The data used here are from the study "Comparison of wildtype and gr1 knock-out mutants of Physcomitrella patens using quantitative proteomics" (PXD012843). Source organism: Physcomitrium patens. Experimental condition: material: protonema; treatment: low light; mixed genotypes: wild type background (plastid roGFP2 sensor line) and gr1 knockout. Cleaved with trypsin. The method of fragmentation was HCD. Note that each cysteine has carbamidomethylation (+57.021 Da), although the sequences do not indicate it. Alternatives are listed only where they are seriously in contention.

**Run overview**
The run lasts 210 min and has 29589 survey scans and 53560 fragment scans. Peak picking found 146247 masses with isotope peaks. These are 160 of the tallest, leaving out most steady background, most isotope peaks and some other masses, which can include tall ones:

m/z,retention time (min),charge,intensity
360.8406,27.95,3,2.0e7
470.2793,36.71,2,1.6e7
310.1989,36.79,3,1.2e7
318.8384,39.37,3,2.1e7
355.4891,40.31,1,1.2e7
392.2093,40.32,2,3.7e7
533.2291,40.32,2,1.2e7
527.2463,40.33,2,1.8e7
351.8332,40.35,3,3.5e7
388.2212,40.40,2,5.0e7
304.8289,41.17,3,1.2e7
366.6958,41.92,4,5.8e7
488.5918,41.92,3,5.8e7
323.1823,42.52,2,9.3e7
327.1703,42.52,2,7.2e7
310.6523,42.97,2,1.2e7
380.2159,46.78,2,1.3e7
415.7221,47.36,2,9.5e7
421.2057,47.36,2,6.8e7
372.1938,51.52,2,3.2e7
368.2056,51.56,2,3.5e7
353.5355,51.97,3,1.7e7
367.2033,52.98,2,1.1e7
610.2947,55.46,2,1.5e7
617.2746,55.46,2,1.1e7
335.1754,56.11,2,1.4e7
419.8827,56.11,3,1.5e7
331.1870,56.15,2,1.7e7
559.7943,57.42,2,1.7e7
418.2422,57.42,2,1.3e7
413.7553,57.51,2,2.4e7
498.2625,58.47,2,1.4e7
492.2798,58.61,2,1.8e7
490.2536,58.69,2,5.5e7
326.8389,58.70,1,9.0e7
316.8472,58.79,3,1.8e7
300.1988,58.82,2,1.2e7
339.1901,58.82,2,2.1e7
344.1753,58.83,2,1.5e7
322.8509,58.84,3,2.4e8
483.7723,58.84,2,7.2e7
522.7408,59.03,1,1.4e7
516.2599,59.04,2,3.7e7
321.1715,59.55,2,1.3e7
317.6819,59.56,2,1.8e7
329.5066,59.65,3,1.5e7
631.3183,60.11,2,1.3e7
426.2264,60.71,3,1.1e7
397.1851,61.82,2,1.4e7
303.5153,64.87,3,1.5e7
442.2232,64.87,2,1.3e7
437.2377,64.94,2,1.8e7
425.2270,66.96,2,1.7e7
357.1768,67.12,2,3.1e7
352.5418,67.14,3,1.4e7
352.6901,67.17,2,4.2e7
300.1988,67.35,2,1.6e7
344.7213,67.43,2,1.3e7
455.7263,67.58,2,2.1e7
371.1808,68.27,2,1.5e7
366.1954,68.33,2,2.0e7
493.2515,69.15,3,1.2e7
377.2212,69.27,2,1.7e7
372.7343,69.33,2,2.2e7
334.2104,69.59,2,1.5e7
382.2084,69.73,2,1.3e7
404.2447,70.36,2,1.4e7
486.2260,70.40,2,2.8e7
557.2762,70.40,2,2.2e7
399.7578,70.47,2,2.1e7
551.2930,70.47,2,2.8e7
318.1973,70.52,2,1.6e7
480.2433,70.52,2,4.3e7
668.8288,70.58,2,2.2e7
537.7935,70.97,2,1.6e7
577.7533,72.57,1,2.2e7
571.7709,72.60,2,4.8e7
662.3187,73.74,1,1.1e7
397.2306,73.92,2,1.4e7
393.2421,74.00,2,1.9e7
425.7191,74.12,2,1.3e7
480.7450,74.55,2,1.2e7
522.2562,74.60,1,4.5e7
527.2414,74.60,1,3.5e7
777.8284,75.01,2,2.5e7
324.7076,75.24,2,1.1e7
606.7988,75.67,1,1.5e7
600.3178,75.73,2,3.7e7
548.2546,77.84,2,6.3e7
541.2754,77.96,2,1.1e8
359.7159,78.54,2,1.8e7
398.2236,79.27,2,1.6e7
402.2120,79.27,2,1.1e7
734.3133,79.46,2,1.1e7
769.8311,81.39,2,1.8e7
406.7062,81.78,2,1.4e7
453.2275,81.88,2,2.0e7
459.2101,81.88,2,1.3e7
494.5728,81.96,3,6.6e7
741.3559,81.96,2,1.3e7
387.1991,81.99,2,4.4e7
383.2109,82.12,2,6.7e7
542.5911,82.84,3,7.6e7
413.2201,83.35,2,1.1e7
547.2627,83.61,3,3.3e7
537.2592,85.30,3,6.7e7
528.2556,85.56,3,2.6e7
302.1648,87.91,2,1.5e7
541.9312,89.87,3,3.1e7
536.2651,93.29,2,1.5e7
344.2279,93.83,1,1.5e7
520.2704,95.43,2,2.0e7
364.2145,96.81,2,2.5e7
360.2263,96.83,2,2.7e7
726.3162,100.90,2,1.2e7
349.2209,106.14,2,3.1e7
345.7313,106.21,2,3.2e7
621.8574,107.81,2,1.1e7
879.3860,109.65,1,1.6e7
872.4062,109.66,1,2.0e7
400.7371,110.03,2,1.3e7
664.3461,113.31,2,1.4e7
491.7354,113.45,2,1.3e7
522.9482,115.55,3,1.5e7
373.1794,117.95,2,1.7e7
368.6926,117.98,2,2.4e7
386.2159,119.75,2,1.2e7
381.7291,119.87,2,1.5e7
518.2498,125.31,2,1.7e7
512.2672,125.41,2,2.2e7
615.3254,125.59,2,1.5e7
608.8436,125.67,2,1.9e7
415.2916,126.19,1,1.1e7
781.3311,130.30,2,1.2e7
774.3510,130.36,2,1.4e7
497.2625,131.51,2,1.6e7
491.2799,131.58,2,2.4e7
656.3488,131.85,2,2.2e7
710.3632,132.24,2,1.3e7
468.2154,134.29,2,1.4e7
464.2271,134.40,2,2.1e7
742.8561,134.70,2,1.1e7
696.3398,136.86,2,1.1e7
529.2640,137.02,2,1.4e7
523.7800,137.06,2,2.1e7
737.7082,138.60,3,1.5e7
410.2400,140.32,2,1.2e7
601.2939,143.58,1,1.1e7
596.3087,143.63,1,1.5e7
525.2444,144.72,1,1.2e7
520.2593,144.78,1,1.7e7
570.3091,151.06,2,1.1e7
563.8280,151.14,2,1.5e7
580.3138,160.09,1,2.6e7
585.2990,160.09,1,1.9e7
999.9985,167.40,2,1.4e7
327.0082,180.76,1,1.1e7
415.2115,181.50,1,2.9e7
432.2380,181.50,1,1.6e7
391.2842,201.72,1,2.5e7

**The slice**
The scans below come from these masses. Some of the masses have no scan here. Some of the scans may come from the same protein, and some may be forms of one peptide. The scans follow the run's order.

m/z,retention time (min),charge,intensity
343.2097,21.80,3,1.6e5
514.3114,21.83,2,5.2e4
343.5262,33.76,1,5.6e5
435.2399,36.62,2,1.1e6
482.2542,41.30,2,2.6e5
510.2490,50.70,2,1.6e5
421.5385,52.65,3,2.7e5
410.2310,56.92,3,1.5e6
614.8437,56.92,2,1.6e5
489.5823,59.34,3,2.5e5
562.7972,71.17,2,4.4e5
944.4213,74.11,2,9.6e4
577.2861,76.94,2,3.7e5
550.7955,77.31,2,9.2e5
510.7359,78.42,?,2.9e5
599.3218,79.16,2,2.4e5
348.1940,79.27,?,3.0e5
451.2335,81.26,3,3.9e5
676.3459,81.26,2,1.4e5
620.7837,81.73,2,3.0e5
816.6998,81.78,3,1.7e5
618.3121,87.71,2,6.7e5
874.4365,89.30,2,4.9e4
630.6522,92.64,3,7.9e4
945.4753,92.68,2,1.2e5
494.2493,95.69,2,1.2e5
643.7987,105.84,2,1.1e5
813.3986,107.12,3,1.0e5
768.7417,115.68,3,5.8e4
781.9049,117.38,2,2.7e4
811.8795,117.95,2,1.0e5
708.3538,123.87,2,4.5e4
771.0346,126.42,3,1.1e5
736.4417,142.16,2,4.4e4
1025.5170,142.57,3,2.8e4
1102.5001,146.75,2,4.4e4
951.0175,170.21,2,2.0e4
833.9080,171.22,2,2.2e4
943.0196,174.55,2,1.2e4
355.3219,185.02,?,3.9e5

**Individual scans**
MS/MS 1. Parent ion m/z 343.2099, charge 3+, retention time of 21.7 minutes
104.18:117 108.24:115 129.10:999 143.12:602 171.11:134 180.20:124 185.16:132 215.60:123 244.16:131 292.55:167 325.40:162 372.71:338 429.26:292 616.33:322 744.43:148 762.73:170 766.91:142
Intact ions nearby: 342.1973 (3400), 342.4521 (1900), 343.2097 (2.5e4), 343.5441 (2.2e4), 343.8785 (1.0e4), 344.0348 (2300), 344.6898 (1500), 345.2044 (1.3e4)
Proposed sequence: AVLKEDKPK
Confidence in the match: 99%
Protein: Uncharacterized protein (LOC112275815, A9SVQ5)
Fragment ions: y1-H2O = 129.10; a2 = 143.12; b2 = 171.11; y2 = 244.16; y6++ = 372.71; y7++ = 429.26; y5 = 616.33

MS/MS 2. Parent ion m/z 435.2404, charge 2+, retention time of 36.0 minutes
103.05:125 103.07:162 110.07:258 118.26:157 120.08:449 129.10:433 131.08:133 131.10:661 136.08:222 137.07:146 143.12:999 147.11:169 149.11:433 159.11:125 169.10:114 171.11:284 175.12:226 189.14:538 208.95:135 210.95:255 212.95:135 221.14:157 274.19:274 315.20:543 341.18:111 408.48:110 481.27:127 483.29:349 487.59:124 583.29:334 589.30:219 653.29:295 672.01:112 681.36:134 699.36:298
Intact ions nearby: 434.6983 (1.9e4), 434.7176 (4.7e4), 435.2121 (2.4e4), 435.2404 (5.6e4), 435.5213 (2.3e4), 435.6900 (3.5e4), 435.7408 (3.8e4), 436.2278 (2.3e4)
Proposed sequence: AVDTPAPAK
Confidence in the match: 90%
Protein: Uncharacterized protein (LOC112275815, A9SVQ5)
Fragment ions: y1-H2O = 129.10; a2 = 143.12; y1 = 147.11; b2 = 171.11; y3 = 315.20; y7-H2O++ = 341.18; y5 = 483.29; y7-H2O = 681.36; y7 = 699.36

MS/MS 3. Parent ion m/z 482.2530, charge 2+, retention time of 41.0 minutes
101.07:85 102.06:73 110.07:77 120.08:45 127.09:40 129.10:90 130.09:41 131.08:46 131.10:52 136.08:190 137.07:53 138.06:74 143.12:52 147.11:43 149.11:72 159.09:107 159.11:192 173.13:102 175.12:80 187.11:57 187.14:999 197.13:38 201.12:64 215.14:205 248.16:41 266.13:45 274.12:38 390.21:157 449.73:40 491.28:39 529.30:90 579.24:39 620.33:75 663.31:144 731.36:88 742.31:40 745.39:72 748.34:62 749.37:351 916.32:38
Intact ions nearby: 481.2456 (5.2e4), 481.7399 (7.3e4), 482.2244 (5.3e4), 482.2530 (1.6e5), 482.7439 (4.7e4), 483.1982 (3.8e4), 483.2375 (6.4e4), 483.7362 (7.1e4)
Proposed sequence: TLEEGTSVK
Confidence in the match: 99%
Protein: Uncharacterized protein (LOC112275094, A9TGI6)
Fragment ions: imm. E = 102.06; y1-H2O = 129.10; y1-NH3 = 130.09; y1 = 147.11; int SV-CO = 159.11; int SV = 187.11; a2 = 187.14; b2-H2O = 197.13; b2 = 215.14; y5 = 491.28; y6 = 620.33; y7-H2O = 731.36; y7 = 749.37

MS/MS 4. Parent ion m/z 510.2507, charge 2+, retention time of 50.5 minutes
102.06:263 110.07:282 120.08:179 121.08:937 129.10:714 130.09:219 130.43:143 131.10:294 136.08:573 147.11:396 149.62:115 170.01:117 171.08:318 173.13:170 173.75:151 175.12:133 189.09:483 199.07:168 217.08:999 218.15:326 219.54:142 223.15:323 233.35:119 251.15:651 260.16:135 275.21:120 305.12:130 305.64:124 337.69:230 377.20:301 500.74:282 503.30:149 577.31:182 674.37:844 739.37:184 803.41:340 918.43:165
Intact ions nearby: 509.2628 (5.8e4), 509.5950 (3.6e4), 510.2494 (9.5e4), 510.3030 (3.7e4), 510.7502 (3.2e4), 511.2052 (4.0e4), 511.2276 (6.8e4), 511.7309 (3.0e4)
Proposed sequence: TDEPSITEK
Confidence in the match: 99%
Protein: Uncharacterized protein (LOC112275912, A0A2K1IJ93)
Fragment ions: imm. E = 102.06; y1-H2O = 129.10; y1-NH3 = 130.09; y1 = 147.11; a2 = 189.09; b2-H2O = 199.07; b2 = 217.08; y6++ = 337.69; y3 = 377.20; y5 = 577.31; y6 = 674.37; y7 = 803.41; y8 = 918.43

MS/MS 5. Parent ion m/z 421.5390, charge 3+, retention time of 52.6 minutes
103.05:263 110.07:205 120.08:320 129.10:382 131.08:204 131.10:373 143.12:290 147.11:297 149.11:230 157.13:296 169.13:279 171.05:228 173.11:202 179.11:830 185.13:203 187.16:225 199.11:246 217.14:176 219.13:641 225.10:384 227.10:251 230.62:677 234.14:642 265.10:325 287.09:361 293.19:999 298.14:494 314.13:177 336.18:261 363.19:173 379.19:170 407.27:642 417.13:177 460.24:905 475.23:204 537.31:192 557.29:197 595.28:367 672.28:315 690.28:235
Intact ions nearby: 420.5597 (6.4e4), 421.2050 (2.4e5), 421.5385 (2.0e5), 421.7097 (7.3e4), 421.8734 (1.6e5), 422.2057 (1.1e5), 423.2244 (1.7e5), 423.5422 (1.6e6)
Proposed sequence: SHSFSGSIPESK
Confidence in the match: 99%
Protein: Uncharacterized protein (LOC112275815, A9SVQ5)
Fragment ions: imm. H = 110.07; imm. F = 120.08; y1-H2O = 129.10; y1 = 147.11; b2 = 225.10; y4++ = 230.62; y2 = 234.14; int PES = 314.13; y3 = 363.19; y4 = 460.24; b7-H2O = 672.28; b7 = 690.28

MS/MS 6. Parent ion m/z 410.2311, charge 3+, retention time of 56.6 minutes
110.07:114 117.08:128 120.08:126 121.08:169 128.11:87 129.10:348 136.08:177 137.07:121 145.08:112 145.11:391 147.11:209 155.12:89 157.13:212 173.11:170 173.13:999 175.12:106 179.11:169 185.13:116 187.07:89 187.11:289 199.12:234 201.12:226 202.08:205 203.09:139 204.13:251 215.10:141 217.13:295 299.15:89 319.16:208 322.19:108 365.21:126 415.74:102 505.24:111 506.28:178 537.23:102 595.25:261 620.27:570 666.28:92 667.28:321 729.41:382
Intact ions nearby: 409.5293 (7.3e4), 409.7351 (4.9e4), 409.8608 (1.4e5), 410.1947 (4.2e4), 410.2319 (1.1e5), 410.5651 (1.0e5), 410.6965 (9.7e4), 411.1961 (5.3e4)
Proposed sequence: IADVTPEVEKK
Confidence in the match: 90%
Protein: Uncharacterized protein (LOC112275815, A9SVQ5)
Fragment ions: y1-H2O = 129.10; y1 = 147.11; a2 = 157.13; b2 = 185.13; y6++ = 365.21; y7++ = 415.74; y6 = 729.41

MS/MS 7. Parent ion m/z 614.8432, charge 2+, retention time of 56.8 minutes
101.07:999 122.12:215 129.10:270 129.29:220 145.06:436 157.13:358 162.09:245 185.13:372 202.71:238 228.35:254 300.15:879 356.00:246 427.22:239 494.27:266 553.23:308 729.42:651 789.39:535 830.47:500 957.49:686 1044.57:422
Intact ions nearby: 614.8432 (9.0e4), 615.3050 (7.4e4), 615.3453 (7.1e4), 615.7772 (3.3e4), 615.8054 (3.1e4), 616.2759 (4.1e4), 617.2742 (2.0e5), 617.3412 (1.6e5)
Proposed sequence: IADVTPEVEKK
Confidence in the match: 90%
Protein: Uncharacterized protein (LOC112275815, A9SVQ5)
Fragment ions: y1-H2O = 129.10; a2 = 157.13; b2 = 185.13; b3 = 300.15; int VTPE = 427.22; y6 = 729.42; y7 = 830.47; y9 = 1044.57

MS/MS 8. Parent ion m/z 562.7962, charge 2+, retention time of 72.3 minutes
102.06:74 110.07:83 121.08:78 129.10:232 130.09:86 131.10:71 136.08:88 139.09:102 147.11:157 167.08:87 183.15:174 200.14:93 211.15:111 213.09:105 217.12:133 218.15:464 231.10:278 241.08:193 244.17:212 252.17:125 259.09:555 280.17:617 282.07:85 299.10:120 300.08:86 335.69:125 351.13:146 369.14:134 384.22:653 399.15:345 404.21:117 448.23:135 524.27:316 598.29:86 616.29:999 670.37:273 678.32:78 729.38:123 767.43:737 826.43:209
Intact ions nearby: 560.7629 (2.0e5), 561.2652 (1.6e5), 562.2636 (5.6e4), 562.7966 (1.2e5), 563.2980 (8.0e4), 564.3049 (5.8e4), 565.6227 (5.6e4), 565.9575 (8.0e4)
Proposed sequence: EEVPPTVEPK
Confidence in the match: 90%
Protein: Uncharacterized protein (LOC112275815, A9SVQ5)
Fragment ions: a1 = 102.06; y1-H2O = 129.10; y1-NH3 = 130.09; y1 = 147.11; a2 = 231.10; b2-H2O = 241.08; y2 = 244.17; b2 = 259.09; y6++ = 335.69; y7++ = 384.22; int PPTVE = 524.27; y6 = 670.37; y7 = 767.43

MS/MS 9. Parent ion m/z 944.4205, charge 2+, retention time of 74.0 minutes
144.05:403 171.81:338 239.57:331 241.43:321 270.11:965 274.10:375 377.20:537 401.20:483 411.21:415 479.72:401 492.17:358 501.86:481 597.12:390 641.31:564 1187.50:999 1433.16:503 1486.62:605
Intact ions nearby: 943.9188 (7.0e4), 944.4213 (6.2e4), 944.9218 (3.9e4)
Proposed sequence: ASELNNATNDSETYTEK picked at isotope +1
Confidence in the match: 90%
Protein: Uncharacterized protein (LOC112275912, A0A2K1IJ93)
Fragment ions: b3-H2O = 270.11; y3 = 377.20; b4 = 401.20; y5 = 641.31; y10 = 1187.50; y13 = 1486.62

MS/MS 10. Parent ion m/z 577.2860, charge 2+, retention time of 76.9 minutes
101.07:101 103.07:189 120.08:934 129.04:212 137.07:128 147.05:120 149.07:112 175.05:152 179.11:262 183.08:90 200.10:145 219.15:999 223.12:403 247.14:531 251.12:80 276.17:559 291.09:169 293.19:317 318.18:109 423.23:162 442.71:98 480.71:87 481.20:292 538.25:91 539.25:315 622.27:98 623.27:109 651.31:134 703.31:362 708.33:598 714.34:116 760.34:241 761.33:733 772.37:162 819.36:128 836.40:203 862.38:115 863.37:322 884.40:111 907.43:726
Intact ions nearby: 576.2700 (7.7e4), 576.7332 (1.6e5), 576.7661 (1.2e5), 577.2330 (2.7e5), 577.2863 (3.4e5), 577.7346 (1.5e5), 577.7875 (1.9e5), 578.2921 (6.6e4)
Proposed sequence: FVAQGPYDTR
Confidence in the match: 99%
Protein: Vacuolar proton pump subunit B (LOC112295585, A0A2K1J004)
Fragment ions: imm. Q = 101.07; imm. F = 120.08; int AQ = 200.10; a2 = 219.15; b2 = 247.14; y2 = 276.17; b3 = 318.18; y5 = 651.31; y6 = 708.33; y7-NH3 = 819.36; y7 = 836.40; y8 = 907.43

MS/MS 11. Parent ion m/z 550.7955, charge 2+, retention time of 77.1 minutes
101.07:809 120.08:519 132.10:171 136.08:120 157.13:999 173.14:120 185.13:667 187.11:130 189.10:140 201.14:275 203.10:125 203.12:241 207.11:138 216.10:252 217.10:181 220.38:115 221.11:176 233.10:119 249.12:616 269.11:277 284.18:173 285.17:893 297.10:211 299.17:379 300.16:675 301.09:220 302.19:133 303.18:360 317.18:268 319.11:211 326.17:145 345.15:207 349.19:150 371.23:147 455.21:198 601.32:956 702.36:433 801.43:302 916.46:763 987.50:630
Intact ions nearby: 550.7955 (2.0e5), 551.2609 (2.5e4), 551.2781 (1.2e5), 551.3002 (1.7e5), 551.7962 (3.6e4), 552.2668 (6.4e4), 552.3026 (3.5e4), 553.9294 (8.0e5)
Against scan 7, the neutral mass is about 128.10 Da lighter. Shared peaks include that scan's b2 and b3. Moved by the same mass: scan 7's y6 to 601.32 (y5 here), y7 to 702.36 (y6 here), y9 to 916.46 (y8 here).
Proposed sequence: IADVTPEVEK
Confidence in the match: 99%
Protein: Uncharacterized protein (LOC112275815, A9SVQ5)
Fragment ions: a2 = 157.13; b2 = 185.13; b3 = 300.16; int PEV = 326.17; int PEVE = 455.21; y5 = 601.32; y6 = 702.36; y7 = 801.43; y8 = 916.46; y9 = 987.50

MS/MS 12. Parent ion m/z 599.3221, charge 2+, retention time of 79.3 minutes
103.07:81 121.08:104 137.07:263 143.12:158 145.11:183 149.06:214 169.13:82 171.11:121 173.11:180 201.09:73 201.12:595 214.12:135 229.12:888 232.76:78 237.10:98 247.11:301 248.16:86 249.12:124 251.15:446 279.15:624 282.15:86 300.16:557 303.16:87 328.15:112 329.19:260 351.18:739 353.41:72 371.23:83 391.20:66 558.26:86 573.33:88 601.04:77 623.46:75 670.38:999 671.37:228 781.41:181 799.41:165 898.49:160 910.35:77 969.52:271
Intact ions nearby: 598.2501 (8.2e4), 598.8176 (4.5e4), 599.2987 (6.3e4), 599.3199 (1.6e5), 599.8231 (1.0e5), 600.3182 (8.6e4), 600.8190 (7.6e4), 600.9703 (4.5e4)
Proposed sequence: VEAVEPPVETK
Confidence in the match: 99%
Protein: Uncharacterized protein (LOC112275815, A9SVQ5)
Fragment ions: int AV-CO = 143.12; int AV = 171.11; int EA = 201.09; a2 = 201.12; b2 = 229.12; y2 = 248.16; b3-H2O = 282.15; b3 = 300.16; y5 = 573.33; y6 = 670.38; y7-H2O = 781.41; y7 = 799.41; y8 = 898.49; y9 = 969.52

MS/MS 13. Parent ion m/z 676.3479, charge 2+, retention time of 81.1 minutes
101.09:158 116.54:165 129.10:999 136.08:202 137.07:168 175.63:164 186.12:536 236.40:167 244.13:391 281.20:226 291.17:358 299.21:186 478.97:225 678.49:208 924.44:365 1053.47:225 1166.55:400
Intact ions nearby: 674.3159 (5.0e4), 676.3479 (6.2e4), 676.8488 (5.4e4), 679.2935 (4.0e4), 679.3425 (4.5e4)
Proposed sequence: GKLEDAGNYLSGK
Confidence in the match: 90%
Protein: Uncharacterized protein (LOC112279820, A0A2K1KWK7)
Fragment ions: y1-H2O = 129.10; imm. Y = 136.08; b2 = 186.12; b3-H2O = 281.20; y3 = 291.17; b3 = 299.21; y9 = 924.44; y10 = 1053.47; y11 = 1166.55

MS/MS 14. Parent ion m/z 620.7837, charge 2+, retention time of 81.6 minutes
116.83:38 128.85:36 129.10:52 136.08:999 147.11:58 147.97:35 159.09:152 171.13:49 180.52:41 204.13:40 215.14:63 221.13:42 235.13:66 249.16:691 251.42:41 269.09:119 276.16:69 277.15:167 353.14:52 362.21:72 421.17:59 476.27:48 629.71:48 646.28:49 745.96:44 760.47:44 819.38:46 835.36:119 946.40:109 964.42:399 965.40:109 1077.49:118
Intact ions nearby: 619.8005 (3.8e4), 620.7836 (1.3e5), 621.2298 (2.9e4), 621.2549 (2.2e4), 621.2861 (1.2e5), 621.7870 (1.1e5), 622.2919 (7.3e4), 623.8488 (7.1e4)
Proposed sequence: YLEDDESLEK
Confidence in the match: 99%
Protein: Uncharacterized protein (LOC112275094, A9TGI6)
Fragment ions: y1-H2O = 129.10; imm. Y = 136.08; y1 = 147.11; a2 = 249.16; y2 = 276.16; b2 = 277.15; y4 = 476.27; y7 = 835.36; y8-H2O = 946.40; y8 = 964.42; b8 = 965.40; y9 = 1077.49

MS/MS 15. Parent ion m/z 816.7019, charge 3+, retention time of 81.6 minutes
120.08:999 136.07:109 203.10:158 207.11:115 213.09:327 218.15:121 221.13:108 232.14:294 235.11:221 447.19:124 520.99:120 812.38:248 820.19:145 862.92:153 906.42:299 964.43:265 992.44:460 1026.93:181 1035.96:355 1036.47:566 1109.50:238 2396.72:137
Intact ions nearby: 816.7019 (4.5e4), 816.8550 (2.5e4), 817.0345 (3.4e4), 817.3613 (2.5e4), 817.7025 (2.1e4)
Proposed sequence: ETFSGDSTSERPQSATDAAYEAK
Confidence in the match: 90%
Protein: Uncharacterized protein (LOC112275912, A0A2K1IJ93)
Fragment ions: imm. F = 120.08; imm. Y = 136.07; a2 = 203.10; int FS-CO = 207.11; b2-H2O = 213.09; y2 = 218.15; int FS = 235.11; b4-H2O = 447.19; y15++ = 812.38; y16++ = 862.92; y17++ = 906.42; y19++ = 992.44; y20++ = 1035.96; y20++ 13C = 1036.47; y21++ = 1109.50

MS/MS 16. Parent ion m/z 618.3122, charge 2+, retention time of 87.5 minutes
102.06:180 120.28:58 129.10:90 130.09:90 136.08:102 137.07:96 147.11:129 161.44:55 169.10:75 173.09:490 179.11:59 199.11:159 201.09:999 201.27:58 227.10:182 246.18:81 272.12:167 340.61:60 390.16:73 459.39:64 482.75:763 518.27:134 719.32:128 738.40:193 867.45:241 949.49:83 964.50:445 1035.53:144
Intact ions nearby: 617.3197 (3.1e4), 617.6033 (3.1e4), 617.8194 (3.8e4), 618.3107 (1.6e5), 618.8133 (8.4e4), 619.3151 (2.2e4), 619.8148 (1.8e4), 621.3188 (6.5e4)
Proposed sequence: AEAPEYTEVVK
Confidence in the match: 99%
Protein: Uncharacterized protein (LOC112275815, A9SVQ5)
Fragment ions: imm. E = 102.06; y1-H2O = 129.10; y1-NH3 = 130.09; imm. Y = 136.08; y1 = 147.11; int AP = 169.10; a2 = 173.09; int PE-CO = 199.11; b2 = 201.09; int PE = 227.10; y2 = 246.18; b3 = 272.12; int PEY = 390.16; y8++ = 482.75; y9++ = 518.27; int PEYTEV = 719.32; y6 = 738.40; y7 = 867.45; y8 = 964.50; y9 = 1035.53

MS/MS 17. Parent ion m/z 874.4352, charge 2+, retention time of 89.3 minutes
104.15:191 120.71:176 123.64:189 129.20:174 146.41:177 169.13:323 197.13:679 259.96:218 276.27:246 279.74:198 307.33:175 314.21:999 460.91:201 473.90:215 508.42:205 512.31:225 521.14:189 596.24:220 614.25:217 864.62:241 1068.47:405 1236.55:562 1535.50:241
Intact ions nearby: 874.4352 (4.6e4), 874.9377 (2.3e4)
Proposed sequence: NSSHSTPQSAAPAPTPVV
Confidence in the match: 60%
Next best: another sequence or form, probability 40%
Protein: Uncharacterized protein (LOC112275815, A9SVQ5), if the peptide is right
Fragment ions: y3 = 314.21; y5 = 512.31; b6-H2O = 596.24; b6 = 614.25; b11 = 1068.47; b13 = 1236.55

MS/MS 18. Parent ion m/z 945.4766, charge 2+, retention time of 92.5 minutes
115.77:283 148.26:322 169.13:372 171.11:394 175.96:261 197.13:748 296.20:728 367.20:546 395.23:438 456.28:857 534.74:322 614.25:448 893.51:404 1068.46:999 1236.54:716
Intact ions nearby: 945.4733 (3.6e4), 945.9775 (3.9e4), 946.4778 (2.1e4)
Proposed sequence: NSSHSTPQSAAPAPTPVVAA
Confidence in the match: 90%
Protein: Uncharacterized protein (LOC112275815, A9SVQ5)
Fragment ions: int PV-CO = 169.13; int VA = 171.11; int PV = 197.13; int PVV = 296.20; int PAPT = 367.20; int PTPV = 395.23; y5 = 456.28; b11++ = 534.74; b6 = 614.25; y10 = 893.51; b11 = 1068.46; b13 = 1236.54

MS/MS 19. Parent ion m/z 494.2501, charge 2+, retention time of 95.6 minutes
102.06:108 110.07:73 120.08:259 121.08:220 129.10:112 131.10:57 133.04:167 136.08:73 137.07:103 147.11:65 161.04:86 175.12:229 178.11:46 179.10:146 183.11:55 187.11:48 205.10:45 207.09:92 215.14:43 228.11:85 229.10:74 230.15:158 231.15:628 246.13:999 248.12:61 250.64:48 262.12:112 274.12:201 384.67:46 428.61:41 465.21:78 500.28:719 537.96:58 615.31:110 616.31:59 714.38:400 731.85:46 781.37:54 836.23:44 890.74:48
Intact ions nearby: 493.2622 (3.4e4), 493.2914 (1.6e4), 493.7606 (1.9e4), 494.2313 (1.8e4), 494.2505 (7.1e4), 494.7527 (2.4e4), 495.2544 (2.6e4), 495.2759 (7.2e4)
Proposed sequence: CIVDPIDR
Confidence in the match: 95%
Protein: Uncharacterized protein (LOC112287700, A0A7I4EYT0)
Fragment ions: a1 = 133.04; y1 = 175.12; a2 = 246.13; y4++ = 250.64; b2 = 274.12; y4 = 500.28; y5 = 615.31; y6 = 714.38

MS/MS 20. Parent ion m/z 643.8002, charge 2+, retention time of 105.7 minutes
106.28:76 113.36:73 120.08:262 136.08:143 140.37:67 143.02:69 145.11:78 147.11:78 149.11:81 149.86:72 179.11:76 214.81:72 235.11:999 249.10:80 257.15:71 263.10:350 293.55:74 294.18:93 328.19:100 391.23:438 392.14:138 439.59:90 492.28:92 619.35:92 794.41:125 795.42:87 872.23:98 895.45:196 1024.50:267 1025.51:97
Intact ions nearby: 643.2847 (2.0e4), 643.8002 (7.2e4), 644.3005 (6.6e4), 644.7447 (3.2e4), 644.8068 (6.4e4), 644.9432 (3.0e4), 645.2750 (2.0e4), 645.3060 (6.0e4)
Proposed sequence: DFETSQSTPFK
Confidence in the match: 99%
Protein: Uncharacterized protein (LOC112275912, A0A2K1IJ93)
Fragment ions: imm. F = 120.08; y1 = 147.11; a2 = 235.11; b2 = 263.10; y2 = 294.18; y3 = 391.23; b3 = 392.14; y4 = 492.28; y7 = 794.41; y8 = 895.45; y9 = 1024.50

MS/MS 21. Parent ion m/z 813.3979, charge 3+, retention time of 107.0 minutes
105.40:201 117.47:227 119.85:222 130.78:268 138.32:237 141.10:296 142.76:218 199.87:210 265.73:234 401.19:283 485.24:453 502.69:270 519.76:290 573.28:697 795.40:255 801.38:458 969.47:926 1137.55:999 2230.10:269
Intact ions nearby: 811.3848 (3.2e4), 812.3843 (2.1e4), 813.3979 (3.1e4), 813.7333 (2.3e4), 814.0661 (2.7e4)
Proposed sequence: KEESVPEVASASSPAPAPMAEEPK
Confidence in the match: 60%
Next best: another sequence or form, probability 40%
Protein: Uncharacterized protein (LOC112275815, A9SVQ5), if the peptide is right
Fragment ions: y7++ = 401.19; y9++ = 485.24; b10-H2O++ = 519.76; b5 = 573.28; y7 = 801.38; b9 = 969.47; y11 = 1137.55

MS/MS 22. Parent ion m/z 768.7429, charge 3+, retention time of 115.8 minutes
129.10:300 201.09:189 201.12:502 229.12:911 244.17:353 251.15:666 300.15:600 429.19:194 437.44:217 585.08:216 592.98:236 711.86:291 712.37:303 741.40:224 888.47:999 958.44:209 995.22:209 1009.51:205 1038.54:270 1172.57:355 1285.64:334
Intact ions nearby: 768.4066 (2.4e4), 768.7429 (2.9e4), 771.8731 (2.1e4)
Proposed sequence: VEAVEPPVETKEEVPPTVEPK picked at isotope +1
Confidence in the match: 60%
Next best: another sequence or form, probability 40%
Protein: Uncharacterized protein (LOC112275815, A9SVQ5), if the peptide is right
Fragment ions: y1-H2O = 129.10; int EA = 201.09; a2 = 201.12; b2 = 229.12; y2 = 244.17; b3 = 300.15; y16++ = 888.47

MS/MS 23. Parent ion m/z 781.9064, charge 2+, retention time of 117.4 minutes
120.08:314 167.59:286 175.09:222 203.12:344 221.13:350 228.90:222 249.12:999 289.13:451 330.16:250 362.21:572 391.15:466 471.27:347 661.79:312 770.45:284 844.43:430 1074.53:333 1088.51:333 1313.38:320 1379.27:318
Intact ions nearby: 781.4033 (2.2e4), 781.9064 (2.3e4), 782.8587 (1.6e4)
Proposed sequence: TFLLNEGSSAAPAAGR picked at isotope +1
Confidence in the match: 85%
Next best: another sequence or form, probability 15%
Protein: MalT-like TPR region domain-containing protein (LOC112294556, A0A2K1J3S3)
Fragment ions: imm. F = 120.08; a2 = 221.13; b2 = 249.12; b3 = 362.21; y5 = 471.27; y10 = 844.43; b11-NH3 = 1074.53

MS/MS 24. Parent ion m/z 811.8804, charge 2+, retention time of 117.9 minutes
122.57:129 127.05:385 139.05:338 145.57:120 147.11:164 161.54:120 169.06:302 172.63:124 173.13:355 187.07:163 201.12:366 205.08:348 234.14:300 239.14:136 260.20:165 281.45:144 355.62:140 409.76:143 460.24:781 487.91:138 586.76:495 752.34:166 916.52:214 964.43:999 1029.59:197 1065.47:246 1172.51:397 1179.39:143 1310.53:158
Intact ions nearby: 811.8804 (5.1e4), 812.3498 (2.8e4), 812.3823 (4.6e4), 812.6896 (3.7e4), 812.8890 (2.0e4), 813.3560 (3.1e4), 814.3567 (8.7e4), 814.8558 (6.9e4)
Proposed sequence: LSLDETPDYEPESK
Confidence in the match: 99%
Protein: Uncharacterized protein (LOC112275912, A0A2K1IJ93)
Fragment ions: y1 = 147.11; a2 = 173.13; b2 = 201.12; y2 = 234.14; y4 = 460.24; y6 = 752.34; y8 = 964.43; y9 = 1065.47

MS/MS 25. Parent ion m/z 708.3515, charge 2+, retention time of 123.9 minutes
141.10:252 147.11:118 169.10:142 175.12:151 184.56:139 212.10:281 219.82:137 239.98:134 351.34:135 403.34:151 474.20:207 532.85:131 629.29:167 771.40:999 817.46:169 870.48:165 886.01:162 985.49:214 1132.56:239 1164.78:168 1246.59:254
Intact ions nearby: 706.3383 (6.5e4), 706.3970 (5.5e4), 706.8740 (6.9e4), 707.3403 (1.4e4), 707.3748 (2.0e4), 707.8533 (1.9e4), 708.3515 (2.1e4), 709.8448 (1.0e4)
Proposed sequence: APNFDVPEQELR picked at isotope +1
Confidence in the match: 98%
Protein: Aminotransferase class I/classII large domain-containing protein (LOC112289655, A0A2K1L8G4)
Fragment ions: a2 = 141.10; b2 = 169.10; y1 = 175.12; int PN = 212.10; int PNFD = 474.20; y6 = 771.40; y7 = 870.48; y8 = 985.49; y9 = 1132.56; y10 = 1246.59

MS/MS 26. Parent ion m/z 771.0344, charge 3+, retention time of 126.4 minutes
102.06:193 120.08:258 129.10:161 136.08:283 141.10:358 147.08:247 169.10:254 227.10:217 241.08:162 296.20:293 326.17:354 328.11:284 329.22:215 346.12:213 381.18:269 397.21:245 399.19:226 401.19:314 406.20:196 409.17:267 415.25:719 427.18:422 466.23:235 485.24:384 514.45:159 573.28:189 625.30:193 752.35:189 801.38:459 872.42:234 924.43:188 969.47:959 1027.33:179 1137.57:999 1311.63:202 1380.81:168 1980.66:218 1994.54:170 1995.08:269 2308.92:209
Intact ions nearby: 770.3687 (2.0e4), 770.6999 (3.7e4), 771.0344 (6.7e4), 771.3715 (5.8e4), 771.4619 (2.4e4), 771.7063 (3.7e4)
Proposed sequence: EESVPEVASASSPAPAPMAEEPK picked at isotope +1
Confidence in the match: 90%
Protein: Uncharacterized protein (LOC112275815, A9SVQ5)
Fragment ions: a1 = 102.06; y1-H2O = 129.10; int PA-CO = 141.10; int PA = 169.10; int PE = 227.10; b2-H2O = 241.08; int VPE = 326.17; b3-H2O = 328.11; b3 = 346.12; int PEVA = 397.21; y7++ = 401.19; b4-H2O = 427.18; y9++ = 485.24; y5 = 573.28; b7-H2O = 752.35; y7 = 801.38; y8 = 872.42; y19-H2O++ = 924.43; y9 = 969.47; y11 = 1137.57; y13 = 1311.63

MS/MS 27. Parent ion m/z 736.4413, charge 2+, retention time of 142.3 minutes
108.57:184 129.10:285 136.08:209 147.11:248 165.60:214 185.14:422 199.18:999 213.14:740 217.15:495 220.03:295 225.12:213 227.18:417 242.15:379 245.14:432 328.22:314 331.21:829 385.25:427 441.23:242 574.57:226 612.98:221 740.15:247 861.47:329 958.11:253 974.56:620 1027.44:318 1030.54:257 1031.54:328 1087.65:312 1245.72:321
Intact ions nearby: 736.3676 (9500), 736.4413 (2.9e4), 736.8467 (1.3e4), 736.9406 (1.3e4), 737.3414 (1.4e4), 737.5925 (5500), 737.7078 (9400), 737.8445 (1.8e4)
Proposed sequence: LITGIITDQGVITK
Confidence in the match: 90%
Protein: Methylthioribose-1-phosphate isomerase (LOC112283729, A0A2K1KGA2)
Fragment ions: y1-H2O = 129.10; y1 = 147.11; a2 = 199.18; b2 = 227.18; b3 = 328.22; b4 = 385.25; y8 = 861.47; y9 = 974.56; y10 = 1087.65; y12 = 1245.72

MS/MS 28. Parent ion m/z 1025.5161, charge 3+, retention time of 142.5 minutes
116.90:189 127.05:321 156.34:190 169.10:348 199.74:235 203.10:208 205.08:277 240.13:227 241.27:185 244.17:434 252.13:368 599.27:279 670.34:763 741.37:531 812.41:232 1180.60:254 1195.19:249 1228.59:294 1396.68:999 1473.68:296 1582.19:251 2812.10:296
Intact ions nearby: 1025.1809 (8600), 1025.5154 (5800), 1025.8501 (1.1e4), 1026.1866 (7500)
Proposed sequence: TEEPAAPAAVEISAPATAPAVETSAAPAEEPK picked at isotope +1
Confidence in the match: 60%
Next best: another sequence or form, probability 40%
Protein: Uncharacterized protein (LOC112275815, A9SVQ5), if the peptide is right
Fragment ions: int PA = 169.10; a2 = 203.10; int PAA = 240.13; y2 = 244.17; b6 = 599.27; y6 = 670.34; y7 = 741.37; y8 = 812.41; y25-H2O++ = 1180.60; y12 = 1228.59; y14 = 1396.68

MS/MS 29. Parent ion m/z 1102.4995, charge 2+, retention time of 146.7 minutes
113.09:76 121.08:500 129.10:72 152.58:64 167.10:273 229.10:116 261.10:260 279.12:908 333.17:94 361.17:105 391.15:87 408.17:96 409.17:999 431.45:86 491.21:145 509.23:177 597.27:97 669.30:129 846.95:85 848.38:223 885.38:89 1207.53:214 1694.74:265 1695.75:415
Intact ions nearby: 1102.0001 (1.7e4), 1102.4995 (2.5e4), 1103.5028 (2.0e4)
Proposed sequence: unidentified

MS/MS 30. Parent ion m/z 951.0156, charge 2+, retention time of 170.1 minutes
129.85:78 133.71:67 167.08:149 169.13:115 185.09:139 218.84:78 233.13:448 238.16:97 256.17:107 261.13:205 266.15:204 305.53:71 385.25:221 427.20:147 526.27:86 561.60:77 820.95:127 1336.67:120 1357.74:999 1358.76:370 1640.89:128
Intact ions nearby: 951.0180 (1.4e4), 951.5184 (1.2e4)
Proposed sequence: M(ox)LPSVPTSNDLVFVPLR
Confidence in the match: 60%
Next best: another sequence or form, probability 40%
Protein: Uncharacterized protein (LOC112287700, A0A7I4EYT0), if the peptide is right
Fragment ions: int PS-H2O = 167.08; int PS = 185.09; a2 = 233.13; b2 = 261.13; y3 = 385.25; b4-H2O = 427.20; b5-H2O = 526.27; y15++ = 820.95; y12 = 1357.74; y15 = 1640.89

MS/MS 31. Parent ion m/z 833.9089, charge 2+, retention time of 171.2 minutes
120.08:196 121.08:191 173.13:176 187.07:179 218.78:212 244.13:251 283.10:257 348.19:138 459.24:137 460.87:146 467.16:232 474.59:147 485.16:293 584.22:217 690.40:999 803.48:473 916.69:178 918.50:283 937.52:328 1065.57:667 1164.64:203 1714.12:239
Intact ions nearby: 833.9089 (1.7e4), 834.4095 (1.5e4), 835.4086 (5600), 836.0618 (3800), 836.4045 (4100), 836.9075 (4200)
Proposed sequence: EGNSDVFDIPSFIAR
Confidence in the match: 90%
Protein: Methylthioribose-1-phosphate isomerase (LOC112283729, A0A2K1KGA2)
Fragment ions: imm. F = 120.08; b2 = 187.07; b3-H2O = 283.10; b5-H2O = 485.16; b6-H2O = 584.22; y6 = 690.40; y7 = 803.48; y8 = 918.50; y9 = 1065.57; y10 = 1164.64

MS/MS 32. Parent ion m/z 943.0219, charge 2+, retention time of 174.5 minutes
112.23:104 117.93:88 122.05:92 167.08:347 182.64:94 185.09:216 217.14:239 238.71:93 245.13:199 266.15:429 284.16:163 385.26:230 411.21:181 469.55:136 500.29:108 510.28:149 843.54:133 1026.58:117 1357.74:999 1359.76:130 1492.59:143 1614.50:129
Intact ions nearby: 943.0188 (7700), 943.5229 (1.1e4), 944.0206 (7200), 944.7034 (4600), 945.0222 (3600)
Proposed sequence: MLPSVPTSNDLVFVPLR
Confidence in the match: 90%
Protein: Uncharacterized protein (LOC112287700, A0A7I4EYT0)
Fragment ions: int PS-H2O = 167.08; int PS = 185.09; a2 = 217.14; b2 = 245.13; int PSV-H2O = 266.15; int PSV = 284.16; y3 = 385.26; b4-H2O = 411.21; b5-H2O = 510.28; y7 = 843.54; y12 = 1357.74

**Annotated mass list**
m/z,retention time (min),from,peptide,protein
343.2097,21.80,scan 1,AVLKEDKPK,Uncharacterized protein (A9SVQ5)
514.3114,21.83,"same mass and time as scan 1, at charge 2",AVLKEDKPK,Uncharacterized protein (A9SVQ5)
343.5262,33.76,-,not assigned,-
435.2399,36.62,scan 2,AVDTPAPAK,Uncharacterized protein (A9SVQ5)
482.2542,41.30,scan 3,TLEEGTSVK,Uncharacterized protein (A9TGI6)
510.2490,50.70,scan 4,TDEPSITEK,Uncharacterized protein (A0A2K1IJ93)
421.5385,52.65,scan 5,SHSFSGSIPESK,Uncharacterized protein (A9SVQ5)
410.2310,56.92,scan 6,IADVTPEVEKK,Uncharacterized protein (A9SVQ5)
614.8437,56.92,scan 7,IADVTPEVEKK,Uncharacterized protein (A9SVQ5)
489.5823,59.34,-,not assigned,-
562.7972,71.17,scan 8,EEVPPTVEPK,Uncharacterized protein (A9SVQ5)
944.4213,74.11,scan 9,ASELNNATNDSETYTEK picked at isotope +1,Uncharacterized protein (A0A2K1IJ93)
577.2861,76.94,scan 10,FVAQGPYDTR,Vacuolar proton pump subunit B (A0A2K1J004)
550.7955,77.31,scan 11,IADVTPEVEK,Uncharacterized protein (A9SVQ5)
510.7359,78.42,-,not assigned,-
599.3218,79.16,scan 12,VEAVEPPVETK,Uncharacterized protein (A9SVQ5)
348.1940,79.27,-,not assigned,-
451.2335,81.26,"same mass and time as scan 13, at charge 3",GKLEDAGNYLSGK,Uncharacterized protein (A0A2K1KWK7)
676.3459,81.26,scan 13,GKLEDAGNYLSGK,Uncharacterized protein (A0A2K1KWK7)
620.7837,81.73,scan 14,YLEDDESLEK,Uncharacterized protein (A9TGI6)
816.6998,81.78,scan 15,ETFSGDSTSERPQSATDAAYEAK,Uncharacterized protein (A0A2K1IJ93)
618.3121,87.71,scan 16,AEAPEYTEVVK,Uncharacterized protein (A9SVQ5)
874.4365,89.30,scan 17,NSSHSTPQSAAPAPTPVV (uncertain),"Uncharacterized protein (A9SVQ5), if the peptide is right"
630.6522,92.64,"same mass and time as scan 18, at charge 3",NSSHSTPQSAAPAPTPVVAA,Uncharacterized protein (A9SVQ5)
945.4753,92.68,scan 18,NSSHSTPQSAAPAPTPVVAA,Uncharacterized protein (A9SVQ5)
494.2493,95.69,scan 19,CIVDPIDR,Uncharacterized protein (A0A7I4EYT0)
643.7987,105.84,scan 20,DFETSQSTPFK,Uncharacterized protein (A0A2K1IJ93)
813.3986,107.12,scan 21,KEESVPEVASASSPAPAPMAEEPK (uncertain),"Uncharacterized protein (A9SVQ5), if the peptide is right"
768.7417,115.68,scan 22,VEAVEPPVETKEEVPPTVEPK picked at isotope +1 (uncertain),"Uncharacterized protein (A9SVQ5), if the peptide is right"
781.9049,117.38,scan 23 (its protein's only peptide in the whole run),TFLLNEGSSAAPAAGR picked at isotope +1,MalT-like TPR region domain-containing protein (A0A2K1J3S3) (rests on one peptide)
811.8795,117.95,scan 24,LSLDETPDYEPESK,Uncharacterized protein (A0A2K1IJ93)
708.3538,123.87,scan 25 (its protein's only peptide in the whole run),APNFDVPEQELR picked at isotope +1,Aminotransferase class I/classII large domain-containing protein (A0A2K1L8G4) (rests on one peptide)
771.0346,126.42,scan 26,EESVPEVASASSPAPAPMAEEPK picked at isotope +1,Uncharacterized protein (A9SVQ5)
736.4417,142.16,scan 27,LITGIITDQGVITK,Methylthioribose-1-phosphate isomerase (A0A2K1KGA2)
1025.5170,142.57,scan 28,TEEPAAPAAVEISAPATAPAVETSAAPAEEPK picked at isotope +1 (uncertain),"Uncharacterized protein (A9SVQ5), if the peptide is right"
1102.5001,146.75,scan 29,not assigned,-
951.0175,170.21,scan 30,M(ox)LPSVPTSNDLVFVPLR (uncertain),"Uncharacterized protein (A0A7I4EYT0), if the peptide is right"
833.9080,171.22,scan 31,EGNSDVFDIPSFIAR,Methylthioribose-1-phosphate isomerase (A0A2K1KGA2)
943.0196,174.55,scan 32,MLPSVPTSNDLVFVPLR,Uncharacterized protein (A0A7I4EYT0)
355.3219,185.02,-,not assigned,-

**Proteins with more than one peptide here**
- Scans 1, 2, 5, 6, 7, 8, 11, 12, 16, 18 and 26: 10 peptides of Uncharacterized protein (LOC112275815, A9SVQ5). These scans cover residues 8-41, 47-57, 90-119, 220-231, 321-329 and 344-363 of its 365 residues. Scans 17, 21, 22 and 28 may belong here too.
- Scans 3 and 14: 2 peptides of Uncharacterized protein (LOC112275094, A9TGI6). These scans cover residues 93-101 and 113-122 of its 163 residues.
- Scans 4, 9, 15, 20 and 24: 5 peptides of Uncharacterized protein (LOC112275912, A0A2K1IJ93). These scans cover residues 117-127, 144-166, 250-272 and 279-295 of its 516 residues.
- Scans 19 and 32: 2 peptides of Uncharacterized protein (LOC112287700, A0A7I4EYT0). These scans cover residues 192-208 and 266-273 of its 512 residues. Scan 30 may belong here too.
- Scans 27 and 31: 2 peptides of Methylthioribose-1-phosphate isomerase (LOC112283729, A0A2K1KGA2). These scans cover residues 344-372 of its 813 residues.